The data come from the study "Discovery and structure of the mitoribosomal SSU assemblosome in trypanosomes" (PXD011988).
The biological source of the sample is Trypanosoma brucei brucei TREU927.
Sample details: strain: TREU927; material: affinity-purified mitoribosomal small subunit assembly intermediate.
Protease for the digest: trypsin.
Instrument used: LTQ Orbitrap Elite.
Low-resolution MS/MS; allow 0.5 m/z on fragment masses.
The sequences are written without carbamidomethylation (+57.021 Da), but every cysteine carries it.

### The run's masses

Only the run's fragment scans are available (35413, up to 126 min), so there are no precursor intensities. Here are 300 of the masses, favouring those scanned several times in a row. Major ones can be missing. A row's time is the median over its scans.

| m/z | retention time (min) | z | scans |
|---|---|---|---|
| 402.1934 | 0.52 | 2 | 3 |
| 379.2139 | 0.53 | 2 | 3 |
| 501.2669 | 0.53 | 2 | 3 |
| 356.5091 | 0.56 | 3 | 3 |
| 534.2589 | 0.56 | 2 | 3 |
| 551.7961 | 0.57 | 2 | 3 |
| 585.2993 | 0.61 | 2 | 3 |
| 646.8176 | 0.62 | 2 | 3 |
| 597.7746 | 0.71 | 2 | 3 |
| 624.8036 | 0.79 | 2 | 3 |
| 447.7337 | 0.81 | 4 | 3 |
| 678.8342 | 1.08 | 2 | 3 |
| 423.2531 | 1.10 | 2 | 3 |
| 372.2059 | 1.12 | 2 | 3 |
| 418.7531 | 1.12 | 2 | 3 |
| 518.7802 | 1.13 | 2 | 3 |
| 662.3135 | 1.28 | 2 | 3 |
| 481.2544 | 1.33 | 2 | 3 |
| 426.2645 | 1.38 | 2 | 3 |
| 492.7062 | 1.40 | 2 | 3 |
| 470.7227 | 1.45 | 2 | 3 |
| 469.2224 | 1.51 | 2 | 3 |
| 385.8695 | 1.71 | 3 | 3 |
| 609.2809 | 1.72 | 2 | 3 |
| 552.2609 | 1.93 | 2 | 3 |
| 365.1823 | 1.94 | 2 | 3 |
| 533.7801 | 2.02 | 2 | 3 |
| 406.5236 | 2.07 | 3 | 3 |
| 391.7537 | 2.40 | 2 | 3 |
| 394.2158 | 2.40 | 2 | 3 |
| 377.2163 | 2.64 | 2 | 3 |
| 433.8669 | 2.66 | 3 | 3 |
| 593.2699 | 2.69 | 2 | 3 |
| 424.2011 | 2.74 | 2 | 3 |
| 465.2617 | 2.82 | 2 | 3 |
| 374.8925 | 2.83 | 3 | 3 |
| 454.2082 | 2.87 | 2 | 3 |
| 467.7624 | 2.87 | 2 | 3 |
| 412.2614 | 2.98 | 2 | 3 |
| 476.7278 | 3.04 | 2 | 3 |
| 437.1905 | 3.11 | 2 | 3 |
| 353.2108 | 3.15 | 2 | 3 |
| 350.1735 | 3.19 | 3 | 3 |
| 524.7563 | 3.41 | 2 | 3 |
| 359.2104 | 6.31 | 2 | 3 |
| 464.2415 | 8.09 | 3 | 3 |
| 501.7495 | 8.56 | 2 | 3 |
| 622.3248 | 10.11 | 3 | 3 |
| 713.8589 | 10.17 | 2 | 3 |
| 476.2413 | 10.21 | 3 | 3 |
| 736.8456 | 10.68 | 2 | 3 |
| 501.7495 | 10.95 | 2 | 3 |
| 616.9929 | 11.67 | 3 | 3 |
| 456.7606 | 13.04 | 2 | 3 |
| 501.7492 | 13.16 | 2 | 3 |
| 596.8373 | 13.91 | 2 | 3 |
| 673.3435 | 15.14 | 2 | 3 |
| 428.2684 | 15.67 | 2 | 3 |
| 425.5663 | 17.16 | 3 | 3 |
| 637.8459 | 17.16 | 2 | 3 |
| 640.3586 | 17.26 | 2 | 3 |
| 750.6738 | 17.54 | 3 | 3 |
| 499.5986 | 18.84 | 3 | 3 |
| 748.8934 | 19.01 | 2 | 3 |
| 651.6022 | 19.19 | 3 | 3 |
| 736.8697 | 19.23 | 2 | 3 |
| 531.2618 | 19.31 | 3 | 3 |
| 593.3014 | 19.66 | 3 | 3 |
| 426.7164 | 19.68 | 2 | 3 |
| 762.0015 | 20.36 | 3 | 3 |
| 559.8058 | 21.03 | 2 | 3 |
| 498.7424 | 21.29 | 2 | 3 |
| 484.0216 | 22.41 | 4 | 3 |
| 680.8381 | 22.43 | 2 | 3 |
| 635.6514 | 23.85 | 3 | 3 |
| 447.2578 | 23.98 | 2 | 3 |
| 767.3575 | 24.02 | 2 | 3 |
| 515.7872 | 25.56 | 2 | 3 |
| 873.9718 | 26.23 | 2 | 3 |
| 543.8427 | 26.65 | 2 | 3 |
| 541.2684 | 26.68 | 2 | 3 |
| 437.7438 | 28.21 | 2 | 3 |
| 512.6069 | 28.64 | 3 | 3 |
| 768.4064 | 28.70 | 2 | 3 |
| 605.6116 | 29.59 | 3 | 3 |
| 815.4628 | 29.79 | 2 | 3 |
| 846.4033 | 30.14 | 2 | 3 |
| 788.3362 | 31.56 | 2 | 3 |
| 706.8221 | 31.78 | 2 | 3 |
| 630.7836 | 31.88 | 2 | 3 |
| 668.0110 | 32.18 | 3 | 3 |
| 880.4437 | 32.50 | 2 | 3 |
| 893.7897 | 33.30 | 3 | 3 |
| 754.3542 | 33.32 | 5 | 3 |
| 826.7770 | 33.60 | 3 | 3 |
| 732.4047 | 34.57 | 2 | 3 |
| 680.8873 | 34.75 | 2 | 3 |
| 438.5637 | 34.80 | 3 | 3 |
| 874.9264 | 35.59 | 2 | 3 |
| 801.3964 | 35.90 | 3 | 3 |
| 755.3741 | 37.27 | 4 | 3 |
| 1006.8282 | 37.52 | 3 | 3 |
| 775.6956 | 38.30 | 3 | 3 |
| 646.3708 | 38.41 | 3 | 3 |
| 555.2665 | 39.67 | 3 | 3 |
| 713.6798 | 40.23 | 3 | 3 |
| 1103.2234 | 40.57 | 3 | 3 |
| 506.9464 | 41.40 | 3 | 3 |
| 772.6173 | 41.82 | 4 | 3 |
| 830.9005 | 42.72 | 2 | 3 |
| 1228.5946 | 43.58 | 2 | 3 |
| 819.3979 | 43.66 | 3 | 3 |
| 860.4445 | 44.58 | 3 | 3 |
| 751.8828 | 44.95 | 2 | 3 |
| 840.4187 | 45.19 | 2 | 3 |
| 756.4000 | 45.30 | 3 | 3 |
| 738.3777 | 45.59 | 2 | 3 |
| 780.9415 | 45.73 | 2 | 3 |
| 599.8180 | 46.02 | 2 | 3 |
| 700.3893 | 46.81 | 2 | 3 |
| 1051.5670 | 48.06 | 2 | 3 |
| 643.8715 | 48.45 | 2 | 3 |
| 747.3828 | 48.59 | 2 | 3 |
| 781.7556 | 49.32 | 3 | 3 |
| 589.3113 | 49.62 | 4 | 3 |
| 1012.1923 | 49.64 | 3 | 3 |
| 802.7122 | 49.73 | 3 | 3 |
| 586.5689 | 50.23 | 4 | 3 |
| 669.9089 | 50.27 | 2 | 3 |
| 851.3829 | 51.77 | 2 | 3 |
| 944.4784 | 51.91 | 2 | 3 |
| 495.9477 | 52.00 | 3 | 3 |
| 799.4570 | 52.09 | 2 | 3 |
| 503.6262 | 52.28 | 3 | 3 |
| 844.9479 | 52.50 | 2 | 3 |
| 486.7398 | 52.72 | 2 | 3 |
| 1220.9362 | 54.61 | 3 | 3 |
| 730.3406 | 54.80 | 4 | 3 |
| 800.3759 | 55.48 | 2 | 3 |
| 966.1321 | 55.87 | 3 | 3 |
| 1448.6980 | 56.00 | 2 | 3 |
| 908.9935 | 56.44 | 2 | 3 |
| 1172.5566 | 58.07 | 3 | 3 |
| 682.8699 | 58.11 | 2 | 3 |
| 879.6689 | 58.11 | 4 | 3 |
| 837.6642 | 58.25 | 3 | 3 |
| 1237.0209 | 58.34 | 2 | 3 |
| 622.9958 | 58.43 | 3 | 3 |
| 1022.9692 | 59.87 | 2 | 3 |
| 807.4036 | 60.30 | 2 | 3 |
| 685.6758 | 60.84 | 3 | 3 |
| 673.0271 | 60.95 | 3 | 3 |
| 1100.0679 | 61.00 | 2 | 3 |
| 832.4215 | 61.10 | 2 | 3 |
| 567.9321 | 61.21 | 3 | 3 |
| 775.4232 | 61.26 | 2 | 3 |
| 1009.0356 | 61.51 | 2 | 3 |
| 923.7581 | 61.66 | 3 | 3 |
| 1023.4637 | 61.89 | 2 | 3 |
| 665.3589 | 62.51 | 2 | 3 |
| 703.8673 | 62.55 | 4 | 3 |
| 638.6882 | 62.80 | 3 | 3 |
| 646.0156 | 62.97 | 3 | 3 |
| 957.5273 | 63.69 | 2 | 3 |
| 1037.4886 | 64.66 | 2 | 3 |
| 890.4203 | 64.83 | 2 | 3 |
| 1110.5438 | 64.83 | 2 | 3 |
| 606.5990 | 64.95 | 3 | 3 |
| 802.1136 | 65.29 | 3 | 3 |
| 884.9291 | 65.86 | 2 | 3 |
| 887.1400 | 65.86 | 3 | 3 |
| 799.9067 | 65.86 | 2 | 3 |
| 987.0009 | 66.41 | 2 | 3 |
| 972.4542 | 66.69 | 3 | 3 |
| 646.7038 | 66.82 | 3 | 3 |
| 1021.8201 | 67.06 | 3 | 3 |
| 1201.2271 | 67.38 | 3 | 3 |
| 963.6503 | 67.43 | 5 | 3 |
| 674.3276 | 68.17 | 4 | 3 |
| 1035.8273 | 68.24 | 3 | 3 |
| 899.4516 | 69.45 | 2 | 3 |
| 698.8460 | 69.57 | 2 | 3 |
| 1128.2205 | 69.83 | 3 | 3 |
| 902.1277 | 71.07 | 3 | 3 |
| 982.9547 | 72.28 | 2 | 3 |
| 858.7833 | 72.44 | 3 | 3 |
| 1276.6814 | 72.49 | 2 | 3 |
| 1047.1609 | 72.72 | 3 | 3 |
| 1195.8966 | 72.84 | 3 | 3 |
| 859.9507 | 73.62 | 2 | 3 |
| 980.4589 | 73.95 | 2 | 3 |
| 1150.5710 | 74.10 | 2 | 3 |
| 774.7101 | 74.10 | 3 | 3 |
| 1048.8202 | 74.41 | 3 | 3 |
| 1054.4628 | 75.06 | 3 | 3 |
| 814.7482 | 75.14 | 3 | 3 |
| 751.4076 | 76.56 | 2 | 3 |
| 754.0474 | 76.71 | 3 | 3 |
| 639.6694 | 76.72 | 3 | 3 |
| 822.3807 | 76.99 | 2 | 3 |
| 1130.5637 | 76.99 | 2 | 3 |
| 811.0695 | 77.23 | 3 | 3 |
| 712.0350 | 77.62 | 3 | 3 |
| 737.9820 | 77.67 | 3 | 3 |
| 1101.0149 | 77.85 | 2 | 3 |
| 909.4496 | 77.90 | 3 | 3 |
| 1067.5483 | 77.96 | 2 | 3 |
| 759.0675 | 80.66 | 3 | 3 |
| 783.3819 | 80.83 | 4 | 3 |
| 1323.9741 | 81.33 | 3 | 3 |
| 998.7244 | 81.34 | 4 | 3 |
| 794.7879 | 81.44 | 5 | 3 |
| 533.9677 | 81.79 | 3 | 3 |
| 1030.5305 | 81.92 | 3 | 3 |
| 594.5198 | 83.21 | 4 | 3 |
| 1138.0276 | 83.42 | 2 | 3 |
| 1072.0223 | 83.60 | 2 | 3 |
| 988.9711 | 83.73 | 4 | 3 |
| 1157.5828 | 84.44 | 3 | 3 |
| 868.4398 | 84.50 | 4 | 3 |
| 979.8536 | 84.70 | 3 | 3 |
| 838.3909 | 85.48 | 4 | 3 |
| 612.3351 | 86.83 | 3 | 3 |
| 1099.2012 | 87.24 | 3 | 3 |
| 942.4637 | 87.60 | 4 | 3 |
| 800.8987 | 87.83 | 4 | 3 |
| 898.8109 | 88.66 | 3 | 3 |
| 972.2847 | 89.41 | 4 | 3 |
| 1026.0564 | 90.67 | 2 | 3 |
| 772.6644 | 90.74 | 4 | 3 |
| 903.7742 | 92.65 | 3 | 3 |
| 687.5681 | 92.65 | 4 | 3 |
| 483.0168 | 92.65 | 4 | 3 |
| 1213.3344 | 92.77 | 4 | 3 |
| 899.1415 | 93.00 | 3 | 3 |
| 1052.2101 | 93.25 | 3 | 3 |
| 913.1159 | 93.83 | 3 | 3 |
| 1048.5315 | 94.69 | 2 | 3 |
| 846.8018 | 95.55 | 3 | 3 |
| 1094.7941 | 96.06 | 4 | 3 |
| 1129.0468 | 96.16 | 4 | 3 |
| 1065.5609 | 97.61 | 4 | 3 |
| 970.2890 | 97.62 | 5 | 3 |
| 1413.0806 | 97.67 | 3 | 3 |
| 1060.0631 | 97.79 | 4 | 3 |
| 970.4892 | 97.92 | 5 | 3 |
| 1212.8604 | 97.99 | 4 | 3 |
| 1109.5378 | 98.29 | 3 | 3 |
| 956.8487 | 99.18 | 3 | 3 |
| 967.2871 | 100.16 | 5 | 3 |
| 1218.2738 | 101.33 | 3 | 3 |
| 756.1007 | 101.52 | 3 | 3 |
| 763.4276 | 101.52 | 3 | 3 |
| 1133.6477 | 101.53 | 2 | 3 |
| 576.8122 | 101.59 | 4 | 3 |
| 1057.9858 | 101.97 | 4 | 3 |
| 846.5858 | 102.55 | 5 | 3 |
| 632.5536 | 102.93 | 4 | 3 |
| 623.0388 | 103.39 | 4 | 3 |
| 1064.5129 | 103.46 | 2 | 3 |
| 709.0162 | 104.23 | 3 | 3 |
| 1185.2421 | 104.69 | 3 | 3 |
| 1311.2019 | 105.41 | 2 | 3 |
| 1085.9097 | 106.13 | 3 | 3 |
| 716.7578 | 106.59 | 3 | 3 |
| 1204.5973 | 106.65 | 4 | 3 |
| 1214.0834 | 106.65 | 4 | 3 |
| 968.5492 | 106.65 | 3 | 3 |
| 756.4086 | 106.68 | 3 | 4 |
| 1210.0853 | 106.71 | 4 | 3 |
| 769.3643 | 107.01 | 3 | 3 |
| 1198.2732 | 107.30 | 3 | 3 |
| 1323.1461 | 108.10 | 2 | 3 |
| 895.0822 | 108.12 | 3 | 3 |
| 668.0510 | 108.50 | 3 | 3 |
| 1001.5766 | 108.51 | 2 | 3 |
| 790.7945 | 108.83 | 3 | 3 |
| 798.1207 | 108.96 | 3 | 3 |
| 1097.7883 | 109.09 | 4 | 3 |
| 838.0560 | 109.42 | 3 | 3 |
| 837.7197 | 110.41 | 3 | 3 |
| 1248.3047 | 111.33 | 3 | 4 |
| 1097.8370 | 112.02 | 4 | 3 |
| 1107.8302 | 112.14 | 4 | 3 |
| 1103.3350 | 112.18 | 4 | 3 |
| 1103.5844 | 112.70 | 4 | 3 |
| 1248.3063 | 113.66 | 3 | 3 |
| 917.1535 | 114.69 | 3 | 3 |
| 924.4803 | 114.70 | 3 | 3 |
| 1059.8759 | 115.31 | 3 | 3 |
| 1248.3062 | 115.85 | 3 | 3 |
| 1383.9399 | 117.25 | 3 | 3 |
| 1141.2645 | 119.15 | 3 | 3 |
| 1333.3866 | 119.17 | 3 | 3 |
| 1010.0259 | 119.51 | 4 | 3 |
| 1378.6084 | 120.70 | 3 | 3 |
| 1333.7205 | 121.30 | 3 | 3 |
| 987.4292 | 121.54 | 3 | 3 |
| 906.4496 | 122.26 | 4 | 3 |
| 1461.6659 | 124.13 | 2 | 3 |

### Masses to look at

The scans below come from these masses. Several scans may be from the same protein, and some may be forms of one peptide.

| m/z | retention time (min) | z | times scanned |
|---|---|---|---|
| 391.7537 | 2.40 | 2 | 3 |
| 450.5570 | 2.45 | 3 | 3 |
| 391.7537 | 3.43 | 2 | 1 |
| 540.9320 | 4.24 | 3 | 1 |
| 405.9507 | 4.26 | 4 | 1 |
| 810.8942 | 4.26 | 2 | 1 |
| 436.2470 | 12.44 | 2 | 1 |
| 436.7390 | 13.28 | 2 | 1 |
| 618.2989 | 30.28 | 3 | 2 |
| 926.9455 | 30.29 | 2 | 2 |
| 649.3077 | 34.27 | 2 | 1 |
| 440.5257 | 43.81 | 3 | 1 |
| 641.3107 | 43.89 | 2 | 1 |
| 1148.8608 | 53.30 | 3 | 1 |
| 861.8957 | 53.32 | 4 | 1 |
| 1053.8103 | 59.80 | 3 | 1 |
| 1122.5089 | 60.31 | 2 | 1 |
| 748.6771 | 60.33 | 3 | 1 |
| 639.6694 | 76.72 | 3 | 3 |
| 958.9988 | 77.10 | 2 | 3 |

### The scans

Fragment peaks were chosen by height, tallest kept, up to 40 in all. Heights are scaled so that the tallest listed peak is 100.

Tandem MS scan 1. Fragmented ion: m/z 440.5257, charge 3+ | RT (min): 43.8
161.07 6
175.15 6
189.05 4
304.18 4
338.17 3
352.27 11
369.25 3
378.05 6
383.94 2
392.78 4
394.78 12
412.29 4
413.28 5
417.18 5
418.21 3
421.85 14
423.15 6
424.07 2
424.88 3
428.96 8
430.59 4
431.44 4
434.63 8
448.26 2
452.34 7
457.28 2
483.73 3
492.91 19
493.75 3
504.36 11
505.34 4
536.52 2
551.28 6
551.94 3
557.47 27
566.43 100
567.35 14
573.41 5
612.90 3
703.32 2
Top candidate: GMFAEELSIER plus a calcium ion in place of two protons (+37.947 Da), site not determined
Est. probability: 0.90
Source protein: Uncharacterized protein (Tb10.6k15.1920, Q38AB0)
Assignments: a2 = 161.07, y1 = 175.15, b2 = 189.05, y2 = 304.18, b6(2+) = 352.27, y6(2+) = 392.78, y3 = 417.18, y7(2+) = 457.28, y8(2+) = 492.91, y4 = 504.36, y4 13C = 505.34, y9-H2O(2+) = 557.47, y9(2+) = 566.43, b6 = 703.32

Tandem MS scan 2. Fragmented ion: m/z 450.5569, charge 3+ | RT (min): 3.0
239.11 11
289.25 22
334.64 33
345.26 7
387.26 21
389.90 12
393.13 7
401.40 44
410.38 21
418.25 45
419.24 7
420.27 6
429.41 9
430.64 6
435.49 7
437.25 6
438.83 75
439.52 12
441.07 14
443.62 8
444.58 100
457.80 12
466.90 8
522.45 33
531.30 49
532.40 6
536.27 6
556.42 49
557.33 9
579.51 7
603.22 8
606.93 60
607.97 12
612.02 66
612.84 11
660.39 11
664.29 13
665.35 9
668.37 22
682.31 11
Top candidate: HTSEVQHLENR
Est. probability: 0.99
Source protein: Uncharacterized protein (Tb10.6k15.1920, Q38AB0)
Assignments: b2 = 239.11, y2 = 289.25, y5(2+) = 334.64, y6-H2O(2+) = 389.90, b7(2+) = 410.38, y3 = 418.25, y3 13C = 419.24, b4-H2O = 437.25, precursor-H2O(3+) = 444.58, b8-H2O(2+) = 457.80, b8(2+) = 466.90, b9-H2O(2+) = 522.45, y4 = 531.30, y4 13C = 532.40, b5-H2O = 536.27, y9(2+) = 556.42, y10(2+) = 606.93, b6-H2O = 664.29, y5 = 668.37, b6 = 682.31

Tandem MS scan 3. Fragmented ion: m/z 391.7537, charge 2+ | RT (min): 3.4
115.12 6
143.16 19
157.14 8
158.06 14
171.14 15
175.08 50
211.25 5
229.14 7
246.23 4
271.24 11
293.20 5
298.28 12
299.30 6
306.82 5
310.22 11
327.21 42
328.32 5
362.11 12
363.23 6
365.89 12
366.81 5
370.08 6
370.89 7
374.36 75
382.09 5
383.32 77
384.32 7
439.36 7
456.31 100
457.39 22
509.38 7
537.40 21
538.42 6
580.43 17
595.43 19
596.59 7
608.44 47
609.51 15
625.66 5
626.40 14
Top candidate: GLRPIAR
Est. probability: 0.95
Source protein: Uncharacterized protein (Tb10.6k15.1920, Q38AB0)
Assignments: a2 = 143.16, y1-H2O = 157.14, y1-NH3 = 158.06, b2 = 171.14, y1 = 175.08, y2-NH3 = 229.14, y2 = 246.23, y5(2+) = 306.82, b3-NH3 = 310.22, b3 = 327.21, y4-NH3 = 439.36, y4 = 456.31, y4 13C = 457.39, a5 = 509.38, b5 = 537.40, b5 13C = 538.42, a6 = 580.43, y5-NH3 = 595.43, y5-NH3 13C = 596.59, b6 = 608.44, b6 13C = 609.51

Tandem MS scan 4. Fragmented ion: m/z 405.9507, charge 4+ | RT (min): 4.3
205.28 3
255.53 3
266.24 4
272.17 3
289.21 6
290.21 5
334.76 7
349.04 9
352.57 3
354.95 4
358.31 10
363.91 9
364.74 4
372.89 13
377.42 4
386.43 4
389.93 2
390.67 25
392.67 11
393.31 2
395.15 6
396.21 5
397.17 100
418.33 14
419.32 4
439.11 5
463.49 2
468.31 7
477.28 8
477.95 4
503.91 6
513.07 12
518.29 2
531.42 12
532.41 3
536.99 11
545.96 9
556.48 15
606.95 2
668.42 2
Compared with scan 2, the neutral mass is about 271.12 Da heavier. Recurring here: scan 2's y2, y3, y4, y5, y9(2+) and y10(2+). Moved by the same mass, divided by the ion's charge: scan 2's b7(2+) to 545.96 (b9(2+) here).
Top candidate: DRHTSEVQHLENR
Est. probability: 0.99
Source protein: Uncharacterized protein (Tb10.6k15.1920, Q38AB0)
Assignments: y2 = 289.21, b6(2+) = 363.91, y3 = 418.33, y3 13C = 419.32, y8(2+) = 513.07, y4 = 531.42, y4 13C = 532.41, b9-H2O(2+) = 536.99, b9(2+) = 545.96, y9(2+) = 556.48, y10(2+) = 606.95, y5 = 668.42

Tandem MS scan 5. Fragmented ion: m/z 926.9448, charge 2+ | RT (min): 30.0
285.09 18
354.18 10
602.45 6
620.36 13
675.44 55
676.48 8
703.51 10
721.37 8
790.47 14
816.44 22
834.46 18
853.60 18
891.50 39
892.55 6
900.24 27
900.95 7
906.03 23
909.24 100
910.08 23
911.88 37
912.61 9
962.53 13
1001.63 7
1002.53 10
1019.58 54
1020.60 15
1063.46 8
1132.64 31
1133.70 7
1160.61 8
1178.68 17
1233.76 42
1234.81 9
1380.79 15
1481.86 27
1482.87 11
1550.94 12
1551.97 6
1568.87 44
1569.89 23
Top candidate: FHSTFTIQTDGSLNER
Est. probability: 0.99
Source protein: Uncharacterized protein (Tb10.6k15.1920, Q38AB0)
Assignments: b2 = 285.09, b3-H2O = 354.18, b5-H2O = 602.45, b5 = 620.36, y6 = 675.44, y6 13C = 676.48, b6-H2O = 703.51, b6 = 721.37, y7 = 790.47, b7-H2O = 816.44, b7 = 834.46, y15(2+) = 853.60, y8 = 891.50, y8 13C = 892.55, b8 = 962.53, y9-H2O = 1001.63, y9-NH3 = 1002.53, y9 = 1019.58, y9 13C = 1020.60, y10 = 1132.64, y10 13C = 1133.70, b10-H2O = 1160.61, b10 = 1178.68, y11 = 1233.76, y11 13C = 1234.81, y12 = 1380.79, y13 = 1481.86, y13 13C = 1482.87, y14 = 1568.87, y14 13C = 1569.89

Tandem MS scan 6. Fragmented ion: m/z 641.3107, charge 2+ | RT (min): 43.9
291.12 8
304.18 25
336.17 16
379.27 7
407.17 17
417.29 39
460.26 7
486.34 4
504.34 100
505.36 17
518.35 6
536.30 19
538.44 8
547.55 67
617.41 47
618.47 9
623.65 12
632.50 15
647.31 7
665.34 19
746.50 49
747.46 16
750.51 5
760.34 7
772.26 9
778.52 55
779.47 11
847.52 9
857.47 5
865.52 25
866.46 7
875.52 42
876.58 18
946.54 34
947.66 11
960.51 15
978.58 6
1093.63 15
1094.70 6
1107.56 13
Compared with scan 1, this peptide measures about 37.95 Da lighter. Shared peaks include scan 1's y2, y3 and y4. Moved by the same mass, divided by the ion's charge: scan 1's b6 to 665.34, y9(2+) to 547.55.
Top candidate: GMFAEELSIER
Est. probability: 0.99
Source protein: Uncharacterized protein (Tb10.6k15.1920, Q38AB0)
Assignments: y2 = 304.18, b3 = 336.17, a4 = 379.27, b4 = 407.17, y3 = 417.29, y4-H2O = 486.34, y4 = 504.34, y4 13C = 505.36, b5-H2O = 518.35, b5 = 536.30, y9-H2O(2+) = 538.44, y9(2+) = 547.55, y5 = 617.41, y5 13C = 618.47, precursor-H2O(2+) = 632.50, b6-H2O = 647.31, b6 = 665.34, y6 = 746.50, y6 13C = 747.46, a7 = 750.51, b7-H2O = 760.34, b7 = 778.52, b7 13C = 779.47, b8-H2O = 847.52, y7-H2O = 857.47, b8 = 865.52, b8 13C = 866.46, y7 = 875.52, y7 13C = 876.58, y8 = 946.54, y8 13C = 947.66, b9-H2O = 960.51, b9 = 978.58, y9 = 1093.63, y9 13C = 1094.70, b10 = 1107.56

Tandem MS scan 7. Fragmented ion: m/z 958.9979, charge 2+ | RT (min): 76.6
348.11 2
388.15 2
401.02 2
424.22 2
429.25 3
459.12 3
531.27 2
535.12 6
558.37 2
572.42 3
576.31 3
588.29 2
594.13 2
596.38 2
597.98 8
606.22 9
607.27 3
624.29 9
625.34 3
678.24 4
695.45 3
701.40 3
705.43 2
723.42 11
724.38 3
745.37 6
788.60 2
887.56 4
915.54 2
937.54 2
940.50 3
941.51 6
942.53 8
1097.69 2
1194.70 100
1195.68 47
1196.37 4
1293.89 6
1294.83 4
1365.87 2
Top candidate: EFEFAVPPIVTLFHDR
Est. probability: 0.90
Source protein: Uncharacterized protein (Tb10.6k15.1920, Q38AB0)
Assignments: b3-H2O = 388.15, a5 = 596.38, y10(2+) = 597.98, b5-H2O = 606.22, b5 = 624.29, b5 13C = 625.34, a6 = 695.45, b6-H2O = 705.43, b6 = 723.42, b6 13C = 724.38, y6 = 788.60, y7 = 887.56, y9 = 1097.69, y10 = 1194.70, y10 13C = 1195.68, y11 = 1293.89, y11 13C = 1294.83

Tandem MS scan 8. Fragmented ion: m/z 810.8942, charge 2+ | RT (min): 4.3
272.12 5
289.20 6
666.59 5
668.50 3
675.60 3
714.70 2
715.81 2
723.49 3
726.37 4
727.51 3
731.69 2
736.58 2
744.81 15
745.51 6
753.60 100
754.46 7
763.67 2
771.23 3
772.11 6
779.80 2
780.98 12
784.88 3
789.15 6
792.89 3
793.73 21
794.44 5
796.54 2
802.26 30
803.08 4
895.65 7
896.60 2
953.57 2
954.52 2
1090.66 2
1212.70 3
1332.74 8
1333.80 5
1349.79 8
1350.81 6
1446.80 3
Relative to scan 2, the neutral mass is about 271.12 Da heavier. Recurring here: that scan's y2 and y5. Shifted by that mass: scan 2's b6 to 953.57 (b8 here).
Top candidate: DRHTSEVQHLENR
Est. probability: 0.99
Source protein: Uncharacterized protein (Tb10.6k15.1920, Q38AB0)
Assignments: y2 = 289.20, y5 = 668.50, y11(2+) = 675.60, b6 = 726.37, y12-H2O(2+) = 744.81, y12(2+) = 753.60, y6 = 796.54, precursor-H2O(2+) = 802.26, y7 = 895.65, y7 13C = 896.60, b8 = 953.57, b9 = 1090.66, y10 = 1212.70, b11 = 1332.74, b11 13C = 1333.80, y11 = 1349.79, y11 13C = 1350.81, b12 = 1446.80

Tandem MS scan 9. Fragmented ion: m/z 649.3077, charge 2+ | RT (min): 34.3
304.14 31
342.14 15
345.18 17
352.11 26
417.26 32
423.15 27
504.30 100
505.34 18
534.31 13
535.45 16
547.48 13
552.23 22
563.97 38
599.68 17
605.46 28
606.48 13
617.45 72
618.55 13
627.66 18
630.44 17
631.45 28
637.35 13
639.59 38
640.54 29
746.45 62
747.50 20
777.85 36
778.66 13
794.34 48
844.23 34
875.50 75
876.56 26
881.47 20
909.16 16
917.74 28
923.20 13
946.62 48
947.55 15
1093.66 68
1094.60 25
Relative to scan 6, the neutral mass is about 15.99 Da heavier. Shared peaks include scan 6's y3, y4, y5, y6, y7, y8, y9 and y9(2+). Shifted by that mass: scan 6's b3 to 352.11, b4 to 423.15, b5 to 552.23, b7 to 794.34, b8 to 881.47.
Top candidate: GM[Oxidation]FAEELSIER
Est. probability: 0.99
Source protein: Uncharacterized protein (Tb10.6k15.1920, Q38AB0)
Assignments: y2 = 304.14, b3 = 352.11, y3 = 417.26, b4 = 423.15, y4 = 504.30, y4 13C = 505.34, b5-H2O = 534.31, y9(2+) = 547.48, b5 = 552.23, y5 = 617.45, y5 13C = 618.55, y6 = 746.45, y6 13C = 747.50, b7 = 794.34, y7 = 875.50, y7 13C = 876.56, b8 = 881.47, y8 = 946.62, y8 13C = 947.55, y9 = 1093.66, y9 13C = 1094.60

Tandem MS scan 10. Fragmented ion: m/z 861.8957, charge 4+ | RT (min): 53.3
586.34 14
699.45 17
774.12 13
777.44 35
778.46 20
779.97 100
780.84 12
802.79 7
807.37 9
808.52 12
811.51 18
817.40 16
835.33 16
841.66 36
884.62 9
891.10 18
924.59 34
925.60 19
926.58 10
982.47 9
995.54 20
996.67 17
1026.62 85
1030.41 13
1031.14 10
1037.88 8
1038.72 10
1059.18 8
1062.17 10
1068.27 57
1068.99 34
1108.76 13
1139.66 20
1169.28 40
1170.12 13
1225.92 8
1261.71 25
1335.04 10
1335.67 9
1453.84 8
Top candidate: ERNWETEQKGEESVSMACNALAFPYCIPK
Est. probability: 0.90
Source protein: Uncharacterized protein (Tb10.6k15.1920, Q38AB0)
Assignments: b4 = 586.34, y6 = 777.44, y6 13C = 778.46, b20(3+) = 779.97, b13(2+) = 802.79, y7 = 924.59, y7 13C = 925.60, y8 = 995.54, b26(3+) = 1030.41, b27(3+) or b18-NH3(2+) = 1068.27, y9 = 1108.76, b20(2+) = 1169.28, b21(2+) = 1225.92, b23(2+) = 1335.04, y12 = 1453.84

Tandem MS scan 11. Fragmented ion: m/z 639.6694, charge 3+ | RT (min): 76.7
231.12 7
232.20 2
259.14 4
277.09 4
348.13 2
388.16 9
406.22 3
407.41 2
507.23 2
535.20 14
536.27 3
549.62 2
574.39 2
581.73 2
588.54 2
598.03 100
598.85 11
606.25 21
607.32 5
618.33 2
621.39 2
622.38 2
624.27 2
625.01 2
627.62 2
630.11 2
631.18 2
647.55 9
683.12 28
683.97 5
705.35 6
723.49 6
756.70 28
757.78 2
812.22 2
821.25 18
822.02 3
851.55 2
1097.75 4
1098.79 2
Same neutral mass as scan 7, in a different charge state and at about the same time. Shared peaks include scan 7's b5, b6, y9 and y10(2+).
Top candidate: EFEFAVPPIVTLFHDR
Est. probability: 0.90
Source protein: Uncharacterized protein (Tb10.6k15.1920, Q38AB0)
Assignments: b2-H2O = 259.14, b2 = 277.09, b3-H2O = 388.16, b3 = 406.22, b4-H2O = 535.20, b4-H2O 13C = 536.27, y9(2+) = 549.62, y4 = 574.39, y10(2+) = 598.03, b5-H2O = 606.25, b5-H2O 13C = 607.32, b5 = 624.27, y11(2+) = 647.55, y12(2+) = 683.12, b6-H2O = 705.35, b6 = 723.49, y13(2+) = 756.70, y14(2+) = 821.25, y9 = 1097.75, y9 13C = 1098.79

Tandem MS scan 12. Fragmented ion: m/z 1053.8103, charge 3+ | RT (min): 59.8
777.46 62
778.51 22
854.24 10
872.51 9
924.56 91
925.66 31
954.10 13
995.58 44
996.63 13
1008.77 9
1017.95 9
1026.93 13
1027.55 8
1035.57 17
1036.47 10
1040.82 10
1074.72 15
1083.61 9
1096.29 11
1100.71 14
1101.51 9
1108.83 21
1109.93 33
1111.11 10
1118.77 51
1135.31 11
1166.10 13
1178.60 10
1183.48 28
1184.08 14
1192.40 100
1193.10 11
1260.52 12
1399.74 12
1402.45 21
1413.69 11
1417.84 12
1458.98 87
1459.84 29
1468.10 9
Against scan 10, the neutral mass is about 285.14 Da lighter. The peaks in common include that scan's y6, y7 and y8. Moved by the same mass, divided by the ion's charge: scan 10's b23(2+) to 1192.40 (b21(2+) here).
Top candidate: NWETEQKGEESVSMACNALAFPYCIPK
Est. probability: 0.90
Source protein: Uncharacterized protein (Tb10.6k15.1920, Q38AB0)
Assignments: y6 = 777.46, y6 13C = 778.51, b15(2+) = 854.24, y7 = 924.56, y7 13C = 925.66, y25(3+) = 954.10, y8 = 995.58, y8 13C = 996.63, b20(2+) = 1118.77, b21(2+) = 1192.40, b12-H2O = 1399.74, b24(2+) = 1402.45, b12 = 1417.84, b25(2+) = 1458.98

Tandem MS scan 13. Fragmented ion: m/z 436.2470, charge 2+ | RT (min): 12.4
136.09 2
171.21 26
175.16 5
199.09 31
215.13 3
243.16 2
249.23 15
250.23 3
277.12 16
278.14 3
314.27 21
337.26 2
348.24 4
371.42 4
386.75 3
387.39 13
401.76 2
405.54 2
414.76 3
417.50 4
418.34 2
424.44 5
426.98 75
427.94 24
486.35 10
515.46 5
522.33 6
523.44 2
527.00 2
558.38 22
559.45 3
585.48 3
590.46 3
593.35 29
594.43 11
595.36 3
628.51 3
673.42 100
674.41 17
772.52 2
Top candidate: VVDPLNSK
Est. probability: 0.60
Source protein: Uncharacterized protein (Tb10.6k15.1920, Q38AB0), if the peptide is right
Assignments: a2 = 171.21, b2 = 199.09, b3 = 314.27, y6(2+) = 337.26, y3 = 348.24, y7(2+) = 386.75, precursor-H2O(2+) = 426.98, y5 = 558.38, y5 13C = 559.45, y6 = 673.42, y6 13C = 674.41, y7 = 772.52

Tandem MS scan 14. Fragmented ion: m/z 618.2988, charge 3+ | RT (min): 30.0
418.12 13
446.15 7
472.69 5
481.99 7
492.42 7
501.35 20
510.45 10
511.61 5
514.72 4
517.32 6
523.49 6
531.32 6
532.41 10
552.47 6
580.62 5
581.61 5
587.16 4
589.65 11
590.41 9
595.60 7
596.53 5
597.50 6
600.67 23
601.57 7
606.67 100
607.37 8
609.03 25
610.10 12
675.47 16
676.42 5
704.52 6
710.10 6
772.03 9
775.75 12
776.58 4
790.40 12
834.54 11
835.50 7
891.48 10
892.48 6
Same neutral mass as scan 5, at another charge and at about the same time. Shared peaks include that scan's b7, y6, y7 and y8.
Top candidate: FHSTFTIQTDGSLNER
Est. probability: 0.90
Source protein: Uncharacterized protein (Tb10.6k15.1920, Q38AB0)
Assignments: y3 = 418.12, b8(2+) = 481.99, y9-H2O(2+) = 501.35, y9(2+) = 510.45, y4 = 531.32, b9(2+) = 532.41, b10(2+) = 589.65, y6 = 675.47, y6 13C = 676.42, b14(2+) = 775.75, y7 = 790.40, b7 = 834.54, b7 13C = 835.50, y8 = 891.48, y8 13C = 892.48

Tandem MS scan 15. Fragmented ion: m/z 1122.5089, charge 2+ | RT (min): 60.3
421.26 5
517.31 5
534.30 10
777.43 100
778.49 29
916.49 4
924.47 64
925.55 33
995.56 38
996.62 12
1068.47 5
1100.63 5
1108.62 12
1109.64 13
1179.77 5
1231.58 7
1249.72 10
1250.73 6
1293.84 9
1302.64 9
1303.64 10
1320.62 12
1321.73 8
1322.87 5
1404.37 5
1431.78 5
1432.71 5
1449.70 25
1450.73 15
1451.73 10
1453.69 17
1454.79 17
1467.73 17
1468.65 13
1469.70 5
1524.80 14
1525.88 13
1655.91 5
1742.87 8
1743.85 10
Against scan 12, the neutral mass is about 915.41 Da lighter. Shared peaks include scan 12's y6, y7 and y8.
Top candidate: GEESVSMACNALAFPYCIPK
Est. probability: 0.99
Source protein: Uncharacterized protein (Tb10.6k15.1920, Q38AB0)
Assignments: y4 = 517.31, y6 = 777.43, y6 13C = 778.49, y7 = 924.47, y7 13C = 925.55, y8 = 995.56, y8 13C = 996.62, y9 = 1108.62, y10 = 1179.77, b12-H2O = 1231.58, b12 = 1249.72, b12 13C = 1250.73, y11 = 1293.84, b13-H2O = 1302.64, b13-NH3 = 1303.64, b13 = 1320.62, b13 13C = 1321.73, b14-H2O = 1449.70, b14-H2O 13C = 1450.73, y12 = 1453.69, y12 13C = 1454.79, b14 = 1467.73, b14 13C = 1468.65, y13 = 1524.80, y13 13C = 1525.88, y14 = 1655.91, y15 = 1742.87, y15 13C = 1743.85

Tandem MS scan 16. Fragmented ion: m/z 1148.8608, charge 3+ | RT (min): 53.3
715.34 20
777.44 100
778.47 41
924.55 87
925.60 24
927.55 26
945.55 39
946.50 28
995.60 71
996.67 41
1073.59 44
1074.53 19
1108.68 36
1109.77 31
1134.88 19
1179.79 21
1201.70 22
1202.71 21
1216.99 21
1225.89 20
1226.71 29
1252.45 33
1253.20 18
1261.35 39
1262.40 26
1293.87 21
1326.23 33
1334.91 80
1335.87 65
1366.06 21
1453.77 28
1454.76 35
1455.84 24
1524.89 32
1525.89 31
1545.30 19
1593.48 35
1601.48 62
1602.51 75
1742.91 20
The same neutral mass as scan 10, at another charge and at about the same time. Recurring here: scan 10's b21(2+), b23(2+), y6, y7, y8, y9 and y12.
Top candidate: ERNWETEQKGEESVSMACNALAFPYCIPK
Est. probability: 0.99
Source protein: Uncharacterized protein (Tb10.6k15.1920, Q38AB0)
Assignments: b5 = 715.34, y6 = 777.44, y6 13C = 778.47, y7 = 924.55, y7 13C = 925.60, b7-H2O = 927.55, b7 = 945.55, b7 13C = 946.50, y8 = 995.60, b8 = 1073.59, b8 13C = 1074.53, y9 = 1108.68, y9 13C = 1109.77, y10 = 1179.79, b9 = 1201.70, b21(2+) = 1225.89, b22(2+) = 1261.35, y11 = 1293.87, b23(2+) = 1334.91, y24(2+) = 1366.06, y12 = 1453.77, y13 = 1524.89, y13 13C = 1525.89, b27(2+) = 1601.48, y15 = 1742.91

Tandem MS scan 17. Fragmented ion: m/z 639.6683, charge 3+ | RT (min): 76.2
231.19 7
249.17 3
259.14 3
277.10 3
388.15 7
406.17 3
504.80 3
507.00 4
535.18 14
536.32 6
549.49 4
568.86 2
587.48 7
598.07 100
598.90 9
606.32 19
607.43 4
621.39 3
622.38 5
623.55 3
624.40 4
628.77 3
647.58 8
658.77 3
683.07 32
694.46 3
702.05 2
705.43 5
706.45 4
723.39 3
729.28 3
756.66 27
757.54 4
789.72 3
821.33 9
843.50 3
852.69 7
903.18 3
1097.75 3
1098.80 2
The same neutral mass as scan 7, at another charge and at about the same time. Shared peaks include scan 7's b5, b6, y9 and y10(2+).
Top candidate: EFEFAVPPIVTLFHDR
Est. probability: 0.90
Source protein: Uncharacterized protein (Tb10.6k15.1920, Q38AB0)
Assignments: a2 = 249.17, b2-H2O = 259.14, b2 = 277.10, b3-H2O = 388.15, b3 = 406.17, b4-H2O = 535.18, b4-H2O 13C = 536.32, y9(2+) = 549.49, y10(2+) = 598.07, b5-H2O = 606.32, b5-H2O 13C = 607.43, b5 = 624.40, y11(2+) = 647.58, y12(2+) = 683.07, b6 = 723.39, y13(2+) = 756.66, y14(2+) = 821.33, y9 = 1097.75, y9 13C = 1098.80

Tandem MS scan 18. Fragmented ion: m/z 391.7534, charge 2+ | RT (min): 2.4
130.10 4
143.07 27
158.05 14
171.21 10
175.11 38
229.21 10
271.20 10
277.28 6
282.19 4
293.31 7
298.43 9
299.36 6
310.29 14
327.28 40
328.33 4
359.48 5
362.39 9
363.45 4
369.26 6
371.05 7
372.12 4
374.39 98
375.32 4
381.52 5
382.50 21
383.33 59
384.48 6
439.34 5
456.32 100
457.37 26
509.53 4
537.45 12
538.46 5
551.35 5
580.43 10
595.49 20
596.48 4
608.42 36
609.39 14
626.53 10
The same precursor as scan 3. Shared peaks include that scan's b2, b3, b5, b6, y1 and y4.
Top candidate: GLRPIAR
Est. probability: 0.99
Source protein: Uncharacterized protein (Tb10.6k15.1920, Q38AB0)
Assignments: a2 = 143.07, y1-NH3 = 158.05, b2 = 171.21, y1 = 175.11, b3-NH3 = 310.29, b3 = 327.28, y4-NH3 = 439.34, y4 = 456.32, y4 13C = 457.37, b5 = 537.45, b5 13C = 538.46, a6 = 580.43, y5-NH3 = 595.49, y5-NH3 13C = 596.48, b6 = 608.42, b6 13C = 609.39

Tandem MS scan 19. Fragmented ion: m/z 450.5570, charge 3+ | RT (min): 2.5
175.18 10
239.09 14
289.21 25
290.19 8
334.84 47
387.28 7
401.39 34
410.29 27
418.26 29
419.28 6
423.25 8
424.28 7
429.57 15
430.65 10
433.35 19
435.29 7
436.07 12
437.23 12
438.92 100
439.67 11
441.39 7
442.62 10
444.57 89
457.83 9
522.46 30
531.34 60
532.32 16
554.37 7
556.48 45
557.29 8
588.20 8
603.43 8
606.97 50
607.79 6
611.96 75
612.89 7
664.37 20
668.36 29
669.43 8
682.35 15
Same precursor as scan 2. The peaks in common include that scan's b7(2+), y2, y3, y4, y5, y5(2+), y9(2+) and y10(2+).
Top candidate: HTSEVQHLENR
Est. probability: 0.99
Source protein: Uncharacterized protein (Tb10.6k15.1920, Q38AB0)
Assignments: y1 = 175.18, b2 = 239.09, y2 = 289.21, y5(2+) = 334.84, b7-H2O(2+) = 401.39, b7(2+) = 410.29, y3 = 418.26, y3 13C = 419.28, b4-H2O = 437.23, precursor-H2O(3+) = 444.57, b8-H2O(2+) = 457.83, b9-H2O(2+) = 522.46, y4 = 531.34, y4 13C = 532.32, b5 = 554.37, y9(2+) = 556.48, b10(2+) = 588.20, y10(2+) = 606.97, b6-H2O = 664.37, y5 = 668.36, y5 13C = 669.43, b6 = 682.35

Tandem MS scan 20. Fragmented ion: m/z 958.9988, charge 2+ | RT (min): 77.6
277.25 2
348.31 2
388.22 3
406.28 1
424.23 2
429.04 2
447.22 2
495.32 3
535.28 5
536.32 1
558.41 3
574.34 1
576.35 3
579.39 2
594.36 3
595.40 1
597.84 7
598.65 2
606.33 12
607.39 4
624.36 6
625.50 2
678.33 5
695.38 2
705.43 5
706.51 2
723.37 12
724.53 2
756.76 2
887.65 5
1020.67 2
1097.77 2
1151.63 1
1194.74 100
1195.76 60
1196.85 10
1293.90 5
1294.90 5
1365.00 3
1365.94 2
The same neutral mass as scan 17, at another charge. The peaks in common include that scan's b2, b3, b5, b6, y10(2+) and y13(2+).
Top candidate: EFEFAVPPIVTLFHDR
Est. probability: 0.99
Source protein: Uncharacterized protein (Tb10.6k15.1920, Q38AB0)
Assignments: b2 = 277.25, b3-H2O = 388.22, b3 = 406.28, b4-H2O = 535.28, b4-H2O 13C = 536.32, y4 = 574.34, y10(2+) = 597.84, b5-H2O = 606.33, b5-H2O 13C = 607.39, b5 = 624.36, b5 13C = 625.50, a6 = 695.38, b6-H2O = 705.43, b6-H2O 13C = 706.51, b6 = 723.37, b6 13C = 724.53, y13(2+) = 756.76, y7 = 887.65, y10 = 1194.74, y10 13C = 1195.76, y11 = 1293.90, y12 = 1365.00, y12 13C = 1365.94

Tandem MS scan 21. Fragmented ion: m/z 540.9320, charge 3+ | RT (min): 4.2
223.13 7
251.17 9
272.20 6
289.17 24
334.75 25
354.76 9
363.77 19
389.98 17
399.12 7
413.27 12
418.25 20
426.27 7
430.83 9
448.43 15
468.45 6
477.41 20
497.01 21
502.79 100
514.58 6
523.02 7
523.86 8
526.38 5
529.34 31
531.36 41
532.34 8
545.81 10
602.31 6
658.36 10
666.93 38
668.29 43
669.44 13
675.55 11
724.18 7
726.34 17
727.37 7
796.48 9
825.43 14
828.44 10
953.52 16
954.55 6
The same neutral mass as scan 8, at another charge and at about the same time. The peaks in common include scan 8's b6, b8, y2, y5, y6 and y11(2+).
Top candidate: DRHTSEVQHLENR
Est. probability: 0.99
Source protein: Uncharacterized protein (Tb10.6k15.1920, Q38AB0)
Assignments: y2 = 289.17, y5(2+) = 334.75, b6-H2O(2+) = 354.76, b6(2+) = 363.77, y6-H2O(2+) = 389.98, b7(2+) = 413.27, y3 = 418.25, y7(2+) = 448.43, b8-H2O(2+) = 468.45, b8(2+) = 477.41, y12(3+) = 502.79, y4 = 531.36, y4 13C = 532.34, b9(2+) = 545.81, b10(2+) = 602.31, b11(2+) = 666.93, y5 = 668.29, y5 13C = 669.44, y11(2+) = 675.55, b12(2+) = 724.18, b6 = 726.34, b6 13C = 727.37, y6 = 796.48, b7 = 825.43, b8 = 953.52, b8 13C = 954.55

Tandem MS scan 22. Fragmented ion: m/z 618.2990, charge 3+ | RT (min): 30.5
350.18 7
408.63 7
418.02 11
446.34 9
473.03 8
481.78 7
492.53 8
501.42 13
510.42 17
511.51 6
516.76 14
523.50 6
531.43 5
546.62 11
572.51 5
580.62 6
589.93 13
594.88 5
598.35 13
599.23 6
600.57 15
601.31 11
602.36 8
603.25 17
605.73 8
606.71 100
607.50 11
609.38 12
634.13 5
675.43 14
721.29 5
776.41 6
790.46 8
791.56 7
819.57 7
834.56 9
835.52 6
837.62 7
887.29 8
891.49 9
Same neutral mass as scan 5, in a different charge state. Recurring here: that scan's b6, b7, y6, y7 and y8.
Top candidate: FHSTFTIQTDGSLNER
Est. probability: 0.99
Source protein: Uncharacterized protein (Tb10.6k15.1920, Q38AB0)
Assignments: b7(2+) or y3 = 418.02, y8(2+) = 446.34, b8(2+) = 481.78, y9-H2O(2+) = 501.42, y9(2+) = 510.42, y4 = 531.43, b10(2+) = 589.93, y5-NH3 = 601.31, y6 = 675.43, b6 = 721.29, y7 = 790.46, b7 = 834.56, b7 13C = 835.52, y8 = 891.49

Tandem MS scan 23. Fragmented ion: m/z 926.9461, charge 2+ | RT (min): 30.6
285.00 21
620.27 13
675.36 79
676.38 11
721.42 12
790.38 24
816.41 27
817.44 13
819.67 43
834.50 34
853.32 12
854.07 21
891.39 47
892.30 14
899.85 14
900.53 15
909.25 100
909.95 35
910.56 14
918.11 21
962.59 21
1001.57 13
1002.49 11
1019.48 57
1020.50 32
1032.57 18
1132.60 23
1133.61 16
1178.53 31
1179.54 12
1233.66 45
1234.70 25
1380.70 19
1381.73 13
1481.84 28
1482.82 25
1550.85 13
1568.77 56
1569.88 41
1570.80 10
The same neutral mass as scan 22, at another charge and at about the same time. The peaks in common include that scan's b6, b7, y6, y7 and y8.
Top candidate: FHSTFTIQTDGSLNER
Est. probability: 0.99
Source protein: Uncharacterized protein (Tb10.6k15.1920, Q38AB0)
Assignments: b2 = 285.00, b5 = 620.27, y6 = 675.36, y6 13C = 676.38, b6 = 721.42, y7 = 790.38, b7-H2O = 816.41, b7-H2O 13C = 817.44, b7 = 834.50, y15(2+) = 853.32, y8 = 891.39, y8 13C = 892.30, precursor-H2O(2+) = 918.11, b8 = 962.59, y9-H2O = 1001.57, y9 = 1019.48, y9 13C = 1020.50, y10 = 1132.60, y10 13C = 1133.61, b10 = 1178.53, b10 13C = 1179.54, y11 = 1233.66, y11 13C = 1234.70, y12 = 1380.70, y12 13C = 1381.73, y13 = 1481.84, y13 13C = 1482.82, y14-H2O = 1550.85, y14 = 1568.77, y14 13C = 1569.88

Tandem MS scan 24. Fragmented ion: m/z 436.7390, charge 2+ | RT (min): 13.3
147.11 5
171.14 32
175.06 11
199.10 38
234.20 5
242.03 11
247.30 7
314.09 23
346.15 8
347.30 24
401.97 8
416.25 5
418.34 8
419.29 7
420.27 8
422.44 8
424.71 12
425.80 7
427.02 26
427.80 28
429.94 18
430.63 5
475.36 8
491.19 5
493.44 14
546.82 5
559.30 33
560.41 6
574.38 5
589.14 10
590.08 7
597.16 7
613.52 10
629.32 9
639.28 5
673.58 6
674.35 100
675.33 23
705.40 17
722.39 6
Top candidate: VVDPLN[Deamidated]SK
Est. probability: 0.95
Source protein: Uncharacterized protein (Tb10.6k15.1920, Q38AB0)
Assignments: y1 = 147.11, a2 = 171.14, b2 = 199.10, y2 = 234.20, b3 = 314.09, precursor-H2O(2+) = 427.80, y5 = 559.30, y5 13C = 560.41, b6 = 639.28, y6 = 674.35, y6 13C = 675.33

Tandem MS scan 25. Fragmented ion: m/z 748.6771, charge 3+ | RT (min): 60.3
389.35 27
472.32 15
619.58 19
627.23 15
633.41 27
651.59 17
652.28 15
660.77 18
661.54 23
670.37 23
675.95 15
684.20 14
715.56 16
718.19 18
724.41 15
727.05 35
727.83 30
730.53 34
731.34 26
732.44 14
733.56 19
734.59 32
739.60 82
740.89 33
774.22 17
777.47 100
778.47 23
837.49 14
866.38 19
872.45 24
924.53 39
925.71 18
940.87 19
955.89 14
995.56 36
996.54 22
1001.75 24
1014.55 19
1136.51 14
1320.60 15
Same neutral mass as scan 15, at another charge and at about the same time. The peaks in common include that scan's b13, y6, y7 and y8.
Top candidate: GEESVSMACNALAFPYCIPK
Est. probability: 0.90
Source protein: Uncharacterized protein (Tb10.6k15.1920, Q38AB0)
Assignments: y6(2+) = 389.35, b13(2+) = 660.77, b14(2+) = 734.59, y6 = 777.47, y6 13C = 778.47, y7 = 924.53, y7 13C = 925.71, y8 = 995.56, y8 13C = 996.54, b11 = 1136.51, b13 = 1320.60

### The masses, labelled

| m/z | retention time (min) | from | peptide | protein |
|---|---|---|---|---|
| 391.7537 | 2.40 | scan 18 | GLRPIAR | Uncharacterized protein (Q38AB0) |
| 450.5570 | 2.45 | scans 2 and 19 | HTSEVQHLENR | Uncharacterized protein (Q38AB0) |
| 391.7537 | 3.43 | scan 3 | GLRPIAR | Uncharacterized protein (Q38AB0) |
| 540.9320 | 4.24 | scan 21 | DRHTSEVQHLENR | Uncharacterized protein (Q38AB0) |
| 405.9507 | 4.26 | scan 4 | DRHTSEVQHLENR | Uncharacterized protein (Q38AB0) |
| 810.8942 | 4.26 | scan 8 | DRHTSEVQHLENR | Uncharacterized protein (Q38AB0) |
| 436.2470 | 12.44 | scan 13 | VVDPLNSK (uncertain) | Uncharacterized protein (Q38AB0), if the peptide is right |
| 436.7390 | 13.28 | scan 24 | VVDPLN[Deamidated]SK | Uncharacterized protein (Q38AB0) |
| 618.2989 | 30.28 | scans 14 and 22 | FHSTFTIQTDGSLNER | Uncharacterized protein (Q38AB0) |
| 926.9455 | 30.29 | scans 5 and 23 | FHSTFTIQTDGSLNER | Uncharacterized protein (Q38AB0) |
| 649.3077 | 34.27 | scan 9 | GM[Oxidation]FAEELSIER | Uncharacterized protein (Q38AB0) |
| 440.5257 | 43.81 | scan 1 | GMFAEELSIER plus a calcium ion in place of two protons (+37.947 Da), site not determined | Uncharacterized protein (Q38AB0) |
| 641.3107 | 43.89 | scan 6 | GMFAEELSIER | Uncharacterized protein (Q38AB0) |
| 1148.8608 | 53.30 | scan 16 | ERNWETEQKGEESVSMACNALAFPYCIPK | Uncharacterized protein (Q38AB0) |
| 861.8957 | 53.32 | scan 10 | ERNWETEQKGEESVSMACNALAFPYCIPK | Uncharacterized protein (Q38AB0) |
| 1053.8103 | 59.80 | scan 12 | NWETEQKGEESVSMACNALAFPYCIPK | Uncharacterized protein (Q38AB0) |
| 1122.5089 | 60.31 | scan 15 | GEESVSMACNALAFPYCIPK | Uncharacterized protein (Q38AB0) |
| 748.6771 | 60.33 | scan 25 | GEESVSMACNALAFPYCIPK | Uncharacterized protein (Q38AB0) |
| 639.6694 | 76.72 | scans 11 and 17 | EFEFAVPPIVTLFHDR | Uncharacterized protein (Q38AB0) |
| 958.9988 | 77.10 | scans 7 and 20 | EFEFAVPPIVTLFHDR | Uncharacterized protein (Q38AB0) |

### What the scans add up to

- Scans 1, 2, 3, 4, 5, 6, 7, 8, 9, 10, 11, 12, 14, 15, 16, 17, 18, 19, 20, 21, 22, 23, 24 and 25: 10 peptides of Uncharacterized protein (Tb10.6k15.1920, Q38AB0). These scans cover residues 18-24, 49-72, 78-109, 129-157 and 165-172 of its 183 residues. Scan 13 may belong here too.